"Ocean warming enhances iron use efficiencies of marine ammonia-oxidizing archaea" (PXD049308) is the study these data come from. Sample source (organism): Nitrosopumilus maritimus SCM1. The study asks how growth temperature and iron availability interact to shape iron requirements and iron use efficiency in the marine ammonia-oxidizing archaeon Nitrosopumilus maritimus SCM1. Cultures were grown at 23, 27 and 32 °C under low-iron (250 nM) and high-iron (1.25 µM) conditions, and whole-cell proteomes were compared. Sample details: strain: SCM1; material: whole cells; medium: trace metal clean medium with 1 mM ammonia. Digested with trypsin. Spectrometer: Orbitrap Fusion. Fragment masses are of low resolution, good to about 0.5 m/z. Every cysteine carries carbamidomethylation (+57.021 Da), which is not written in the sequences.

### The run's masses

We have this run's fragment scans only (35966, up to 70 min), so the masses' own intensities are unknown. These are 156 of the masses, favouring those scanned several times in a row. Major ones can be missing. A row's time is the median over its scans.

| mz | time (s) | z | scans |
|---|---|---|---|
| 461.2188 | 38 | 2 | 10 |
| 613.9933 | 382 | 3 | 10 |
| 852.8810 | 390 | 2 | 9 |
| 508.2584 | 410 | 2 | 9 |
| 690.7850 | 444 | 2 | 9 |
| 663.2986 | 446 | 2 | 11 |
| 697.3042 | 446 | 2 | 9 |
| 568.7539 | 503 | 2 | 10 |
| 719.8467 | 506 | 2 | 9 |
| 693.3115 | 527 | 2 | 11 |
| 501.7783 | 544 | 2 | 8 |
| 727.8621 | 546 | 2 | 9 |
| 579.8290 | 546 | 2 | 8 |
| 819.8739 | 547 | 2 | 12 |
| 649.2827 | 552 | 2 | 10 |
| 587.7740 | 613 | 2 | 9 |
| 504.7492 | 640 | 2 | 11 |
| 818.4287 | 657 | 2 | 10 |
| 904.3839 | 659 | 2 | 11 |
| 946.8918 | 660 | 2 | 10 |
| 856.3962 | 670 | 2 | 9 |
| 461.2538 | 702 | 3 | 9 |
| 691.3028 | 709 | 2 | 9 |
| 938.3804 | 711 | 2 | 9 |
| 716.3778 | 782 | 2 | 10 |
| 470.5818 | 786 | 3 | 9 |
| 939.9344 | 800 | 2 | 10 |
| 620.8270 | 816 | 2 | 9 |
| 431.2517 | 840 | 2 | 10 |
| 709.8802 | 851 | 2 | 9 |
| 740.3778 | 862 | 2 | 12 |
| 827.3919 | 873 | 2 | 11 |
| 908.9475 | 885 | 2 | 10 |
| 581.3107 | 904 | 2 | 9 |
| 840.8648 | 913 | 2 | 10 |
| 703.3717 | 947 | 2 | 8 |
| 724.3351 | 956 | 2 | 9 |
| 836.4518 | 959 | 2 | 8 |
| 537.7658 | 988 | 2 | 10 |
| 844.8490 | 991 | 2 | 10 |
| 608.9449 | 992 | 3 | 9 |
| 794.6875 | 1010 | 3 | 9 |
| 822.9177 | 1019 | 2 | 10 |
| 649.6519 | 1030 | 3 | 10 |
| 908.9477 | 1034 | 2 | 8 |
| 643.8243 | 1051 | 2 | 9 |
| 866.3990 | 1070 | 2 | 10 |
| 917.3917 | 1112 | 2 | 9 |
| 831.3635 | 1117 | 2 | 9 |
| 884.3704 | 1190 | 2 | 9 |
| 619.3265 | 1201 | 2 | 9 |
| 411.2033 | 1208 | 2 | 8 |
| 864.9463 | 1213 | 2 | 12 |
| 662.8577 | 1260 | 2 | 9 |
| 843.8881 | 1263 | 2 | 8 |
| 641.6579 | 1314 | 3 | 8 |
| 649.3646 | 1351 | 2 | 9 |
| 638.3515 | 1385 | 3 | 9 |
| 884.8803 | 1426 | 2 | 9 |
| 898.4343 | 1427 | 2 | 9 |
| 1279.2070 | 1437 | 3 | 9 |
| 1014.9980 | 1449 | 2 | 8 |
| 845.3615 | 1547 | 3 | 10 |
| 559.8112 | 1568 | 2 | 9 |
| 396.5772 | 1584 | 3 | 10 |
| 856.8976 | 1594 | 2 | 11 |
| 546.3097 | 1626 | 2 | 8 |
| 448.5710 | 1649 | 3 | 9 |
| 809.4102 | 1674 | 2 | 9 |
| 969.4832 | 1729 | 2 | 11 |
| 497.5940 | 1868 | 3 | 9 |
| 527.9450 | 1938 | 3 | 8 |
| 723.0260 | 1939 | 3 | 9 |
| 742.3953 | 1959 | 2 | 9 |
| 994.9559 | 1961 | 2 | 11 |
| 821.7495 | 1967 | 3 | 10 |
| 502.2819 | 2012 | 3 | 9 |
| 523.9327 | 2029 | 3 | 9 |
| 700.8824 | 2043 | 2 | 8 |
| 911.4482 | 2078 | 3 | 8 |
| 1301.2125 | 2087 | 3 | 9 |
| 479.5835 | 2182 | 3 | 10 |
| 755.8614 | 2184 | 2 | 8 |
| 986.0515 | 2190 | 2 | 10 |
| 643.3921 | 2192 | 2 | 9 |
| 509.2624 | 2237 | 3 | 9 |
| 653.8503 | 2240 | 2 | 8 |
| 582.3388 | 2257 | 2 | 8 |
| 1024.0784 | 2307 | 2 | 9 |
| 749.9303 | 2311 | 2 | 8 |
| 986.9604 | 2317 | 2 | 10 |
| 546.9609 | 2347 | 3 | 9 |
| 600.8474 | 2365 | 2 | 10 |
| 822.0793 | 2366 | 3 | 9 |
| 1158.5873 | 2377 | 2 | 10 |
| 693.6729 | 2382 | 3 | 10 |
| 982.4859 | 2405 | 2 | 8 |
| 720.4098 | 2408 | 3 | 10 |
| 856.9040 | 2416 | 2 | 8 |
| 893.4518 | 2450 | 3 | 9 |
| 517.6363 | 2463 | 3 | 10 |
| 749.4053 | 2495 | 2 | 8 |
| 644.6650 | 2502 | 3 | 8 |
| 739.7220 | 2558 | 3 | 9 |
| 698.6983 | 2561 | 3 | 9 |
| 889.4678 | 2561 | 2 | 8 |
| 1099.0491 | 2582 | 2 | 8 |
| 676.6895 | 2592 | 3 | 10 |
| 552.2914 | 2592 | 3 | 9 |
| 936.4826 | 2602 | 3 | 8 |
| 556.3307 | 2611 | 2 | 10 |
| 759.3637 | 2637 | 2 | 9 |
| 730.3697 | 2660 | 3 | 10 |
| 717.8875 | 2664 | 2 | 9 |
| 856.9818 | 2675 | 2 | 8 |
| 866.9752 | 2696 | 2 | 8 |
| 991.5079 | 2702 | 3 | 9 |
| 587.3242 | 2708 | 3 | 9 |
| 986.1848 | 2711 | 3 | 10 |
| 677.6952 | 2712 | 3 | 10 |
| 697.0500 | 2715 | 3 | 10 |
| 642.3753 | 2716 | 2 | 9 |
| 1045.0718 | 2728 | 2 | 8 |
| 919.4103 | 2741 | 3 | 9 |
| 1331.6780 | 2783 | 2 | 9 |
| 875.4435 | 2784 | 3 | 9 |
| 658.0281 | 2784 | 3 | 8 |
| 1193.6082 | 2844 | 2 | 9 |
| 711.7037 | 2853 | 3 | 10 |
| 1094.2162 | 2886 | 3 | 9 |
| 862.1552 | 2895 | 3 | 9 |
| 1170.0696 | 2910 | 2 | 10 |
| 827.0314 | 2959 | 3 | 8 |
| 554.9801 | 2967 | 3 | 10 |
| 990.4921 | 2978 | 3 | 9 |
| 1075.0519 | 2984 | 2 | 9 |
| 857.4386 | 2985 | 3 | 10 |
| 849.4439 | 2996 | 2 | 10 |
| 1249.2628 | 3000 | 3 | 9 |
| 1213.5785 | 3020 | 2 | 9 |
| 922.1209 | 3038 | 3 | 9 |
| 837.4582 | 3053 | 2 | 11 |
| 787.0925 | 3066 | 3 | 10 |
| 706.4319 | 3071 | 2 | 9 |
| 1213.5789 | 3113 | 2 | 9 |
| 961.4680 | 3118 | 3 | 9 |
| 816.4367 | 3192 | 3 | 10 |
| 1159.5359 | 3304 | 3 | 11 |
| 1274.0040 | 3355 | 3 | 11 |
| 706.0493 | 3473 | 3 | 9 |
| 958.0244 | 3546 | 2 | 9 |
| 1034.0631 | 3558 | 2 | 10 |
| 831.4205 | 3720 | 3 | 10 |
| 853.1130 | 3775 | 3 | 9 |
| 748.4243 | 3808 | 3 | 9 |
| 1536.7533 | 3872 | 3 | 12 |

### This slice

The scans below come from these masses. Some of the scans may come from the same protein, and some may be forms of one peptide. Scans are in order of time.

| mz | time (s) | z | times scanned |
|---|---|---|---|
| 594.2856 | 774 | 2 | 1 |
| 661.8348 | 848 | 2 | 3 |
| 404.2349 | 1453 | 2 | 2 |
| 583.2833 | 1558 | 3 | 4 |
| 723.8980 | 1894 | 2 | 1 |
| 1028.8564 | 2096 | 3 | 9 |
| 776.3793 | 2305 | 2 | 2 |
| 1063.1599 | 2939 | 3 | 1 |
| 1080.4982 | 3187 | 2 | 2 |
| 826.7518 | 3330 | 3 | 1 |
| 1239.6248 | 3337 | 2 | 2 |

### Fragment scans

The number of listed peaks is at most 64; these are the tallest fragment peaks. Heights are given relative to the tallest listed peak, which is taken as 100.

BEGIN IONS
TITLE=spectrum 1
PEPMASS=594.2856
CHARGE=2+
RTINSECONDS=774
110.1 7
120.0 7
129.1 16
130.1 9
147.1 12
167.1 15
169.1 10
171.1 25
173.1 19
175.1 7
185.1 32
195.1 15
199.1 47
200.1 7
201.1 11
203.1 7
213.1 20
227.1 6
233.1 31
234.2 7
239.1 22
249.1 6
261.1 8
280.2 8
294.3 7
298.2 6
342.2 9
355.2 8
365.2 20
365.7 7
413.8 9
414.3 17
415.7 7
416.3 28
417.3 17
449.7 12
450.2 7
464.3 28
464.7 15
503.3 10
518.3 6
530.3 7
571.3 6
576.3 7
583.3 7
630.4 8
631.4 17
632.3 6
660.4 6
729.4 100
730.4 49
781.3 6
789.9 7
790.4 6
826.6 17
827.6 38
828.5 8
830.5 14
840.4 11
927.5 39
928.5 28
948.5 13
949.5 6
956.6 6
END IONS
Best match: EMPTPEDQIK (prob. 0.99)
What each peak is:
| m/z | ion |
|---|---|
| 129.1 | y1-H2O |
| 147.1 | y1 |
| 233.1 | a2 |
| 261.1 | b2 |
| 365.2 | y6++ |
| 415.7 | y7++ |
| 464.3 | y8++ |
| 503.3 | y4 |
| 729.4 | y6 |
| 730.4 | y6 isotope |
| 830.5 | y7 |
| 927.5 | y8 |

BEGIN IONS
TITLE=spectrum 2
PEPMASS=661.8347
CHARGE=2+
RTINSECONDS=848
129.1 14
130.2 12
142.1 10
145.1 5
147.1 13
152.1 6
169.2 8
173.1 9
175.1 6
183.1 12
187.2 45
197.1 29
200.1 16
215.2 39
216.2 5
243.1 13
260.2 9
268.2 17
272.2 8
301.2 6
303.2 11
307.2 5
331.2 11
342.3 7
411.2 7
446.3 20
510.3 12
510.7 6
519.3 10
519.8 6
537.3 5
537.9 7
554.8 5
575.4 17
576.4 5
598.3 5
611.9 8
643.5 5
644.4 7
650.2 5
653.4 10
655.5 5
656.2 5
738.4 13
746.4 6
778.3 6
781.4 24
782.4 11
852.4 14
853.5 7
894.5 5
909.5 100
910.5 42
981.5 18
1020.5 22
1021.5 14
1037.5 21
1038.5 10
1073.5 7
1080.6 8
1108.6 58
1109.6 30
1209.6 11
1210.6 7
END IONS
Best match: LTAQGNYEDAIK (prob. 0.99)
What each peak is:
| m/z | ion |
|---|---|
| 129.1 | y1-H2O |
| 147.1 | y1 |
| 187.2 | a2 |
| 197.1 | b2-H2O |
| 215.2 | b2 |
| 243.1 | y2-NH3 |
| 260.2 | y2 |
| 268.2 | b3-H2O |
| 331.2 | y3 |
| 446.3 | y4 |
| 510.3 | y9-H2O++ |
| 519.3 | y9++ |
| 554.8 | y10++ |
| 575.4 | y5 |
| 576.4 | y5 isotope |
| 738.4 | y6 |
| 852.4 | y7 |
| 853.5 | y7 isotope |
| 909.5 | y8 |
| 910.5 | y8 isotope |
| 1020.5 | y9-NH3 |
| 1021.5 | y9-NH3 isotope |
| 1037.5 | y9 |
| 1038.5 | y9 isotope |
| 1108.6 | y10 |
| 1109.6 | y10 isotope |
| 1209.6 | y11 |
| 1210.6 | y11 isotope |

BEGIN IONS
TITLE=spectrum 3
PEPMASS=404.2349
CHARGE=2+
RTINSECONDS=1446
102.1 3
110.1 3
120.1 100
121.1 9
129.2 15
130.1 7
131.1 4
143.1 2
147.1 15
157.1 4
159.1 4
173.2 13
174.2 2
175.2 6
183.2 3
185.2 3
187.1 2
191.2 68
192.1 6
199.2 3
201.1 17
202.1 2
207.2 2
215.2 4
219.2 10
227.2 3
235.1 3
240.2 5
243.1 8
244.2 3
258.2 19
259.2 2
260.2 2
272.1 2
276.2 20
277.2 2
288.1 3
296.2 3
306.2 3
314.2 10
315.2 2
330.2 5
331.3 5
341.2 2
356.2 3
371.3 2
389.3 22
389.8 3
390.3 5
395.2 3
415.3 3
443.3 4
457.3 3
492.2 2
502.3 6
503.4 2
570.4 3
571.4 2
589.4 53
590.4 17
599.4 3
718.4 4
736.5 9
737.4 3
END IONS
Best match: AFSLLEK (prob. 0.99)
What each peak is:
| m/z | ion |
|---|---|
| 120.1 | immonium F |
| 129.2 | y1-H2O |
| 147.1 | y1 |
| 191.2 | a2 |
| 201.1 | b2-H2O |
| 219.2 | b2 |
| 258.2 | y2-H2O |
| 276.2 | y2 |
| 288.1 | b3-H2O |
| 306.2 | b3 |
| 371.3 | y3-H2O |
| 389.3 | y3 |
| 502.3 | y4 |
| 503.4 | y4 isotope |
| 589.4 | y5 |
| 590.4 | y5 isotope |
| 718.4 | y6-H2O |
| 736.5 | y6 |
| 737.4 | y6 isotope |

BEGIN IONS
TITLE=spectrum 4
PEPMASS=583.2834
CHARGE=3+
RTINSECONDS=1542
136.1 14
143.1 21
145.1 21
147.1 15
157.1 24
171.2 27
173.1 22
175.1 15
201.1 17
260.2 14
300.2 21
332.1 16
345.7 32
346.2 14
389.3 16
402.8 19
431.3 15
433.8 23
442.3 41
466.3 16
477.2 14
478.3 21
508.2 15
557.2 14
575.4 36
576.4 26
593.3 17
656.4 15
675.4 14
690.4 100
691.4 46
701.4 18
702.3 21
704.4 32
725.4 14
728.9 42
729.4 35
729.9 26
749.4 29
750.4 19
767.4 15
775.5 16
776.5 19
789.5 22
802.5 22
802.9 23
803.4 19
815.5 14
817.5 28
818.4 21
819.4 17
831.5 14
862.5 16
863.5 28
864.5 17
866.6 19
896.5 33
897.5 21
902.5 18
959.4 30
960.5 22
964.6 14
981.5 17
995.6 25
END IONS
Best match: SGFSSNHELVPDSMLK (prob. 0.99)
What each peak is:
| m/z | ion |
|---|---|
| 145.1 | b2 |
| 147.1 | y1 |
| 260.2 | y2 |
| 345.7 | y6++ |
| 466.3 | b5 |
| 478.3 | y4 |
| 593.3 | y5 |
| 690.4 | y6 |
| 691.4 | y6 isotope |
| 728.9 | y13++ |
| 789.5 | y7 |
| 802.5 | y14++ |
| 902.5 | y8 |
| 959.4 | b9 |
| 960.5 | b9 isotope |

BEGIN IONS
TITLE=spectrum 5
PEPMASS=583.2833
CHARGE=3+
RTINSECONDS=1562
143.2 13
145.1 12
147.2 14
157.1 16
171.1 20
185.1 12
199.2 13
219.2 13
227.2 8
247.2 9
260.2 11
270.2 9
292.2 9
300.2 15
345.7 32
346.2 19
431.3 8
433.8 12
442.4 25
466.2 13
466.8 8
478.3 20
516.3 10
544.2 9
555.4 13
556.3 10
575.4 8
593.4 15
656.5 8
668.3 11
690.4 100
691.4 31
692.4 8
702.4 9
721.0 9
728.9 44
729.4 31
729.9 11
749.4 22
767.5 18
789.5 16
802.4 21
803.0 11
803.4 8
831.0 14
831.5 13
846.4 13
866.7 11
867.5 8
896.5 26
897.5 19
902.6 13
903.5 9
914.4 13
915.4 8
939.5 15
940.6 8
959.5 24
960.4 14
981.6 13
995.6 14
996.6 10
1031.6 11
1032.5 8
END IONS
The same precursor as scan 4 and at about the same time. Recurring here: scan 4's y4, y5, y6, y6++, y7, y8, y13++ and y14++.
Best match: SGFSSNHELVPDSMLK (prob. 0.99)
What each peak is:
| m/z | ion |
|---|---|
| 145.1 | b2 |
| 147.2 | y1 |
| 260.2 | y2 |
| 292.2 | b3 |
| 345.7 | y6++ |
| 466.2 | b5 |
| 478.3 | y4 |
| 516.3 | y9++ |
| 575.4 | y5-H2O |
| 593.4 | y5 |
| 690.4 | y6 |
| 691.4 | y6 isotope |
| 728.9 | y13++ |
| 789.5 | y7 |
| 802.4 | y14++ |
| 831.0 | y15++ |
| 846.4 | b8 |
| 902.6 | y8 |
| 903.5 | y8 isotope |
| 959.5 | b9 |
| 960.4 | b9 isotope |
| 1031.6 | y9 |
| 1032.5 | y9 isotope |

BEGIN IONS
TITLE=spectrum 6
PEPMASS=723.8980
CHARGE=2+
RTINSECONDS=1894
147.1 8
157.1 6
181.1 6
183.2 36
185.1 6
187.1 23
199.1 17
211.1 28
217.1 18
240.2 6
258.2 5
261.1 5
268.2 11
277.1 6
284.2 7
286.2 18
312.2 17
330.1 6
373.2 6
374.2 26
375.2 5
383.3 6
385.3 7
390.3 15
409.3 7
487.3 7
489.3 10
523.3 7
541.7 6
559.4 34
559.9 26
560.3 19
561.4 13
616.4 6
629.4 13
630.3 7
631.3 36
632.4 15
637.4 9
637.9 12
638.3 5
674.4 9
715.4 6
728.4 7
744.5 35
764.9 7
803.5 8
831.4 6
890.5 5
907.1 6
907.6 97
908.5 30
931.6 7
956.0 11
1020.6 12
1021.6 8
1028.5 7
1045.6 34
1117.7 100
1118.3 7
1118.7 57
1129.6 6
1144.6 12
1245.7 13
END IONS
Best match: ESIPIYIAAVNEK (prob. 0.99)
What each peak is:
| m/z | ion |
|---|---|
| 147.1 | y1 |
| 199.1 | b2-H2O |
| 217.1 | b2 |
| 258.2 | y2-H2O |
| 312.2 | b3-H2O |
| 330.1 | b3 |
| 373.2 | y3-NH3 |
| 390.3 | y3 |
| 409.3 | b4-H2O |
| 489.3 | y4 |
| 523.3 | b5-NH3 |
| 559.4 | y10++ |
| 560.3 | y5 |
| 631.3 | y6 |
| 632.4 | y6 isotope |
| 744.5 | y7 |
| 890.5 | y8-NH3 |
| 907.6 | y8 |
| 908.5 | y8 isotope |
| 1020.6 | y9 |
| 1021.6 | y9 isotope |
| 1117.7 | y10 |

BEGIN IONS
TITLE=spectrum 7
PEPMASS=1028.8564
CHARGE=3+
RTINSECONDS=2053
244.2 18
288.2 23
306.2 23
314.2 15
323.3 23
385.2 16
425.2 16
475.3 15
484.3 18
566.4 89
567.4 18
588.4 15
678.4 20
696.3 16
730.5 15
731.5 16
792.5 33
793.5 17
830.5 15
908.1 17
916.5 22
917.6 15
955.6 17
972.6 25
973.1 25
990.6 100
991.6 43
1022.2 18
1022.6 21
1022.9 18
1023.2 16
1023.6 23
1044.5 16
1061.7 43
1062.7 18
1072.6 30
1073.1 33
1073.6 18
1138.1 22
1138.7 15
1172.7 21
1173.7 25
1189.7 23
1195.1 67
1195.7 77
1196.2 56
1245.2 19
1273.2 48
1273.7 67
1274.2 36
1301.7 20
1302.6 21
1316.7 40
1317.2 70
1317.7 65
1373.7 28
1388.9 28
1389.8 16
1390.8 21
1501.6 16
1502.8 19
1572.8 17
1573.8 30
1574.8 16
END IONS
Best match: FGTFSGVNMTVEGVAAQAQQAPTPEPPKPK (prob. 0.99)
What each peak is:
| m/z | ion |
|---|---|
| 244.2 | y2 |
| 288.2 | b3-H2O |
| 306.2 | b3 |
| 566.4 | y5 |
| 567.4 | y5 isotope |
| 678.4 | b7-H2O or y6-NH3 |
| 696.3 | b7 |
| 792.5 | y7 |
| 793.5 | y7 isotope |
| 908.1 | y18++ |
| 972.6 | y19++ or y9-H2O |
| 990.6 | y9 |
| 991.6 | y9 isotope |
| 1022.2 | y20++ |
| 1044.5 | y10-NH3 |
| 1061.7 | y10 |
| 1062.7 | y10 isotope |
| 1072.6 | y21++ |
| 1138.1 | y22++ or b23-H2O++ |
| 1172.7 | y11-NH3 |
| 1189.7 | y11 |
| 1195.1 | y23++ |
| 1273.2 | y25++ |
| 1316.7 | y26++ |
| 1317.7 | y12 |
| 1388.9 | y13 |
| 1389.8 | y13 isotope |

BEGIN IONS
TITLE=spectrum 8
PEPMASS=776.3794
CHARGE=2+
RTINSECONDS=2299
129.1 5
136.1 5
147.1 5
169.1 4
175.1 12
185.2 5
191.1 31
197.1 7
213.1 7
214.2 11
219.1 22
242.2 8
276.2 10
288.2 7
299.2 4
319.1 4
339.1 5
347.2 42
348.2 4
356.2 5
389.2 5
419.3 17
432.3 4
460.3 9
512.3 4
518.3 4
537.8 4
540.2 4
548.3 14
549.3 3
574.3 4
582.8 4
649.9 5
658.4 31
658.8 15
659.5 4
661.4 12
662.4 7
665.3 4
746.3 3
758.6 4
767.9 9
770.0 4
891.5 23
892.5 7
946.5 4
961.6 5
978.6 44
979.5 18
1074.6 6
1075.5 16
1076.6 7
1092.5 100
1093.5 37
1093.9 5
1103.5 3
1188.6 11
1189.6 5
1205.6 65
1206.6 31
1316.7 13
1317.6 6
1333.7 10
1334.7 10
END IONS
Best match: AFQLNSDDLEMLR (prob. 0.99)
What each peak is:
| m/z | ion |
|---|---|
| 175.1 | y1 |
| 191.1 | a2 |
| 219.1 | b2 |
| 288.2 | y2 |
| 319.1 | a3 |
| 347.2 | b3 |
| 419.3 | y3 |
| 432.3 | a4 |
| 460.3 | b4 |
| 537.8 | y9-H2O++ |
| 548.3 | y4 |
| 549.3 | y4 isotope |
| 574.3 | b5 |
| 658.4 | y11-H2O++ |
| 661.4 | y5 or b6 |
| 891.5 | y7 |
| 892.5 | y7 isotope |
| 978.6 | y8 |
| 979.5 | y8 isotope |
| 1074.6 | y9-H2O |
| 1075.5 | y9-NH3 |
| 1076.6 | y9-NH3 isotope |
| 1092.5 | y9 |
| 1093.5 | y9 isotope |
| 1188.6 | y10-NH3 |
| 1189.6 | y10-NH3 isotope |
| 1205.6 | y10 |
| 1206.6 | y10 isotope |
| 1316.7 | y11-NH3 |
| 1317.6 | y11-NH3 isotope |
| 1333.7 | y11 |
| 1334.7 | y11 isotope |

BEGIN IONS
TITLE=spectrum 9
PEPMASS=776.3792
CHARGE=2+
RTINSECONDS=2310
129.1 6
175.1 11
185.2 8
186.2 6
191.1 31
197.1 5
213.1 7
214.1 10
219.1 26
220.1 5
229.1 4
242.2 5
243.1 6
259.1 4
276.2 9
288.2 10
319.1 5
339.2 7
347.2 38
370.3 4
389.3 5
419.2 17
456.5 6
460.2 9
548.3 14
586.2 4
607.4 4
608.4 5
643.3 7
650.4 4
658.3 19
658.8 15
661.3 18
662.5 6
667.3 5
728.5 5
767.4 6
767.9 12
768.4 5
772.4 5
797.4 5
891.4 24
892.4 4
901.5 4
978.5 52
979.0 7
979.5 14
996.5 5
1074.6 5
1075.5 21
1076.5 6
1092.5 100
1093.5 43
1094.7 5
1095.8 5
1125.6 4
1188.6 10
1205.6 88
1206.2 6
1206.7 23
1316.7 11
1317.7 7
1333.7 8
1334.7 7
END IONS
Same precursor as scan 8 and at about the same time. The peaks in common include scan 8's y1, y2, y3, y4, y8, y9, y10 and y11.
Best match: AFQLNSDDLEMLR (prob. 0.99)
What each peak is:
| m/z | ion |
|---|---|
| 175.1 | y1 |
| 191.1 | a2 |
| 219.1 | b2 |
| 288.2 | y2 |
| 319.1 | a3 |
| 347.2 | b3 |
| 419.2 | y3 |
| 460.2 | b4 |
| 548.3 | y4 |
| 658.3 | y11-H2O++ |
| 661.3 | y5 or b6 |
| 667.3 | y11++ |
| 767.4 | precursor-H2O++ |
| 891.4 | y7 or b8 |
| 978.5 | y8 |
| 1074.6 | y9-H2O |
| 1075.5 | y9-NH3 |
| 1076.5 | y9-NH3 isotope |
| 1092.5 | y9 |
| 1093.5 | y9 isotope |
| 1188.6 | y10-NH3 |
| 1205.6 | y10 |
| 1316.7 | y11-NH3 |
| 1317.7 | y11-NH3 isotope |
| 1333.7 | y11 |
| 1334.7 | y11 isotope |

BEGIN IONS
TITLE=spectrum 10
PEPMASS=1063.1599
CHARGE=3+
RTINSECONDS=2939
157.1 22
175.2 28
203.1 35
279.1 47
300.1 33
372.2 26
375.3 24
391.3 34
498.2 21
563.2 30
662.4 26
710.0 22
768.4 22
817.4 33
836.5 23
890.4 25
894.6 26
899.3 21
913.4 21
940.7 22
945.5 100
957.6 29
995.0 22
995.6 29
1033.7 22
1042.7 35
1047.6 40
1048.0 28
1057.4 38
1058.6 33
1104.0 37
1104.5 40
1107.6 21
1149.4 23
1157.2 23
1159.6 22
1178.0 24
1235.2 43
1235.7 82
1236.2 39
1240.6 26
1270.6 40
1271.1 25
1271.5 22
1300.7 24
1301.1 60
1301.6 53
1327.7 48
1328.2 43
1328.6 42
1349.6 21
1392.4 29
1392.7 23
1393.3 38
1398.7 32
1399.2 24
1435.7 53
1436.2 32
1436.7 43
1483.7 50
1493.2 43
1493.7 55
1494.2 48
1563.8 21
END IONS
Best match: TTDSENADFLSNLTDKGETDDELLGMLDK (prob. 0.99)
What each peak is:
| m/z | ion |
|---|---|
| 175.2 | a2 |
| 203.1 | b2 |
| 300.1 | b3-H2O |
| 375.3 | y3 |
| 563.2 | y5 |
| 890.4 | y16++ |
| 957.6 | y26+++ |
| 995.0 | y18-H2O++ |
| 1033.7 | y9 |
| 1047.6 | y19++ |
| 1057.4 | precursor-H2O+++ |
| 1104.5 | y20++ |
| 1178.0 | y21++ |
| 1235.2 | y22++ |
| 1270.6 | y23++ |
| 1327.7 | y24++ |
| 1392.4 | y25++ |
| 1435.7 | y13 |
| 1493.7 | y27++ |
| 1563.8 | y14 |

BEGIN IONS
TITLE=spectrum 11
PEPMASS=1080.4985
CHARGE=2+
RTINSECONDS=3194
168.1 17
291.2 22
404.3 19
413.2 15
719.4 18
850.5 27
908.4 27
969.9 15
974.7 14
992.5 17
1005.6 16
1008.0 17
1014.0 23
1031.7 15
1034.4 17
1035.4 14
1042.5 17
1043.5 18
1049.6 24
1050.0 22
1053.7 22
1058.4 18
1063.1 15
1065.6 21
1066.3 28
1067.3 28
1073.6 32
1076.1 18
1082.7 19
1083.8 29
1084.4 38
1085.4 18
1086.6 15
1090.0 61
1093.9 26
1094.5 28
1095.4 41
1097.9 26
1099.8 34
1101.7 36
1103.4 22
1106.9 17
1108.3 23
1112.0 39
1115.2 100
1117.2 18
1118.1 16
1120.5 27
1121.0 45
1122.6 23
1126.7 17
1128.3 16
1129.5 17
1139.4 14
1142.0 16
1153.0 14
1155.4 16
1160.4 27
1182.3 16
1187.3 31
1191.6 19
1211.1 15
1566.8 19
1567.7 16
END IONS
Best match: TDLTYDEMNQVMTDVLSGK (prob. 0.90)
What each peak is:
| m/z | ion |
|---|---|
| 291.2 | y3 |
| 404.3 | y4 |
| 413.2 | b4-H2O |
| 719.4 | y7 |
| 850.5 | y8 |
| 1066.3 | b9-NH3 |
| 1191.6 | y11 |
| 1566.8 | y14 |
| 1567.7 | y14 isotope |

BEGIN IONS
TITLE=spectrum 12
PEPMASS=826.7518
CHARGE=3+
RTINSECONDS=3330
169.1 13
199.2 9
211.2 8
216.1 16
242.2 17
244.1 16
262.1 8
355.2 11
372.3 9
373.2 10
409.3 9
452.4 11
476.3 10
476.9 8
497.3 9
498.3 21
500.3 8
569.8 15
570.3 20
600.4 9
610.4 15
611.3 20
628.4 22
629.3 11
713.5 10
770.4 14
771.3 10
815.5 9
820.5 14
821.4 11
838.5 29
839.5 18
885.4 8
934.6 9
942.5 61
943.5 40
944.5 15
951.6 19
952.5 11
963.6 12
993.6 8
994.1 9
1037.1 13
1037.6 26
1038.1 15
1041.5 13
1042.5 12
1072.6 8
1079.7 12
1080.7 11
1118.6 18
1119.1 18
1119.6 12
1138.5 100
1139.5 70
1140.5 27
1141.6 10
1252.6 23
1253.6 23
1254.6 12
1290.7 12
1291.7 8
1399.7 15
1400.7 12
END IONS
Best match: QTGIDLPIIQFNPVGDTMESFR (prob. 0.99)
What each peak is:
| m/z | ion |
|---|---|
| 372.3 | a4 |
| 409.3 | y3 |
| 497.3 | b5-H2O |
| 498.3 | b5-NH3 |
| 569.8 | y10++ |
| 600.4 | a6 |
| 610.4 | b6-H2O |
| 611.3 | b6-NH3 |
| 628.4 | b6 |
| 629.3 | b6 isotope |
| 770.4 | y6 |
| 820.5 | b8-H2O |
| 838.5 | b8 |
| 839.5 | b8 isotope |
| 885.4 | y7 |
| 934.6 | b9-NH3 |
| 942.5 | y8 |
| 943.5 | y8 isotope |
| 951.6 | b9 |
| 952.5 | b9 isotope |
| 1041.5 | y9 |
| 1079.7 | b10 |
| 1138.5 | y10 |
| 1139.5 | y10 isotope |
| 1252.6 | y11 |
| 1253.6 | y11 isotope |
| 1399.7 | y12 |
| 1400.7 | y12 isotope |

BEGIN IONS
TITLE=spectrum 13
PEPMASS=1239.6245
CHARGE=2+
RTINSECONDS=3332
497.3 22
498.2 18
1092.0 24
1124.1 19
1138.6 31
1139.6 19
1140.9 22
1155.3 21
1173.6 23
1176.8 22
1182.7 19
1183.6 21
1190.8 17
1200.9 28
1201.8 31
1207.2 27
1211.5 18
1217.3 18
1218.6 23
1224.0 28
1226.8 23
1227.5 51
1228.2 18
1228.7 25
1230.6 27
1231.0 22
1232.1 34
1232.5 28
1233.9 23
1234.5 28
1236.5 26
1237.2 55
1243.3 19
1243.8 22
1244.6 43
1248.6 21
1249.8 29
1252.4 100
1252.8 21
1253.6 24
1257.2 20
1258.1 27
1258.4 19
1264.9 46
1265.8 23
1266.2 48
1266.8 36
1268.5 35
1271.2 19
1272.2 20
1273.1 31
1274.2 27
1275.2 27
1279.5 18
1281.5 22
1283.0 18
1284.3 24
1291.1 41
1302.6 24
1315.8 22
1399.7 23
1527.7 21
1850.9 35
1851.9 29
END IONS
Same neutral mass as scan 12, at another charge and at about the same time. Shared peaks include scan 12's y10, y11 and y12.
Best match: QTGIDLPIIQFNPVGDTMESFR (prob. 0.60); alternatively something else (prob. 0.40)
What each peak is:
| m/z | ion |
|---|---|
| 497.3 | b5-H2O |
| 1138.6 | y10 |
| 1139.6 | y10 isotope |
| 1226.8 | b11 |
| 1230.6 | precursor-H2O++ |
| 1234.5 | y11-H2O |
| 1252.4 | y11 |
| 1399.7 | y12 |
| 1527.7 | y13 |
| 1850.9 | y16 |
| 1851.9 | y16 isotope |

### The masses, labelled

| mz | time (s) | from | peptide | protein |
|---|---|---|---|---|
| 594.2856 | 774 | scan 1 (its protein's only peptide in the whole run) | EMPTPEDQIK | Uncharacterized protein (A9A2C5) (rests on one peptide) |
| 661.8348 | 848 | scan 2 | LTAQGNYEDAIK | TPR repeat-containing protein (A9A178) |
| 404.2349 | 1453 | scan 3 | AFSLLEK | trpD |
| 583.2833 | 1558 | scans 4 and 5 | SGFSSNHELVPDSMLK | Luciferase family protein (A9A5M7) |
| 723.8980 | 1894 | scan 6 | ESIPIYIAAVNEK | Luciferase family protein (A9A5M7) |
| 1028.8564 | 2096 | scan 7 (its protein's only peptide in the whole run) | FGTFSGVNMTVEGVAAQAQQAPTPEPPKPK | Trans-sialidase (A9A241) (rests on one peptide) |
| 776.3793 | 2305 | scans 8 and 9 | AFQLNSDDLEMLR | TPR repeat-containing protein (A9A178) |
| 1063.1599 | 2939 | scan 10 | TTDSENADFLSNLTDKGETDDELLGMLDK | trpD |
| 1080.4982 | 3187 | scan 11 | TDLTYDEMNQVMTDVLSGK | trpD |
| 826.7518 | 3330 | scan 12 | QTGIDLPIIQFNPVGDTMESFR | Luciferase family protein (A9A5M7) |
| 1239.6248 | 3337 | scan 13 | QTGIDLPIIQFNPVGDTMESFR (uncertain) | Luciferase family protein (A9A5M7), if the peptide is right |

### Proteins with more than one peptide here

- Scans 2, 8 and 9: 2 peptides of TPR repeat-containing protein (Nmar_0468, A9A178). These scans cover residues 15-26 and 65-77 of its 119 residues.
- Scans 3, 10 and 11: 3 peptides of Anthranilate phosphoribosyltransferase (trpD, A9A298). These scans cover residues 13-60 and 325-331 of its 348 residues.
- Scans 4, 5, 6 and 12: 3 peptides of Luciferase family protein (Nmar_0842, A9A5M7). These scans cover residues 151-163, 256-271 and 291-312 of its 321 residues. Scan 13 may belong here too.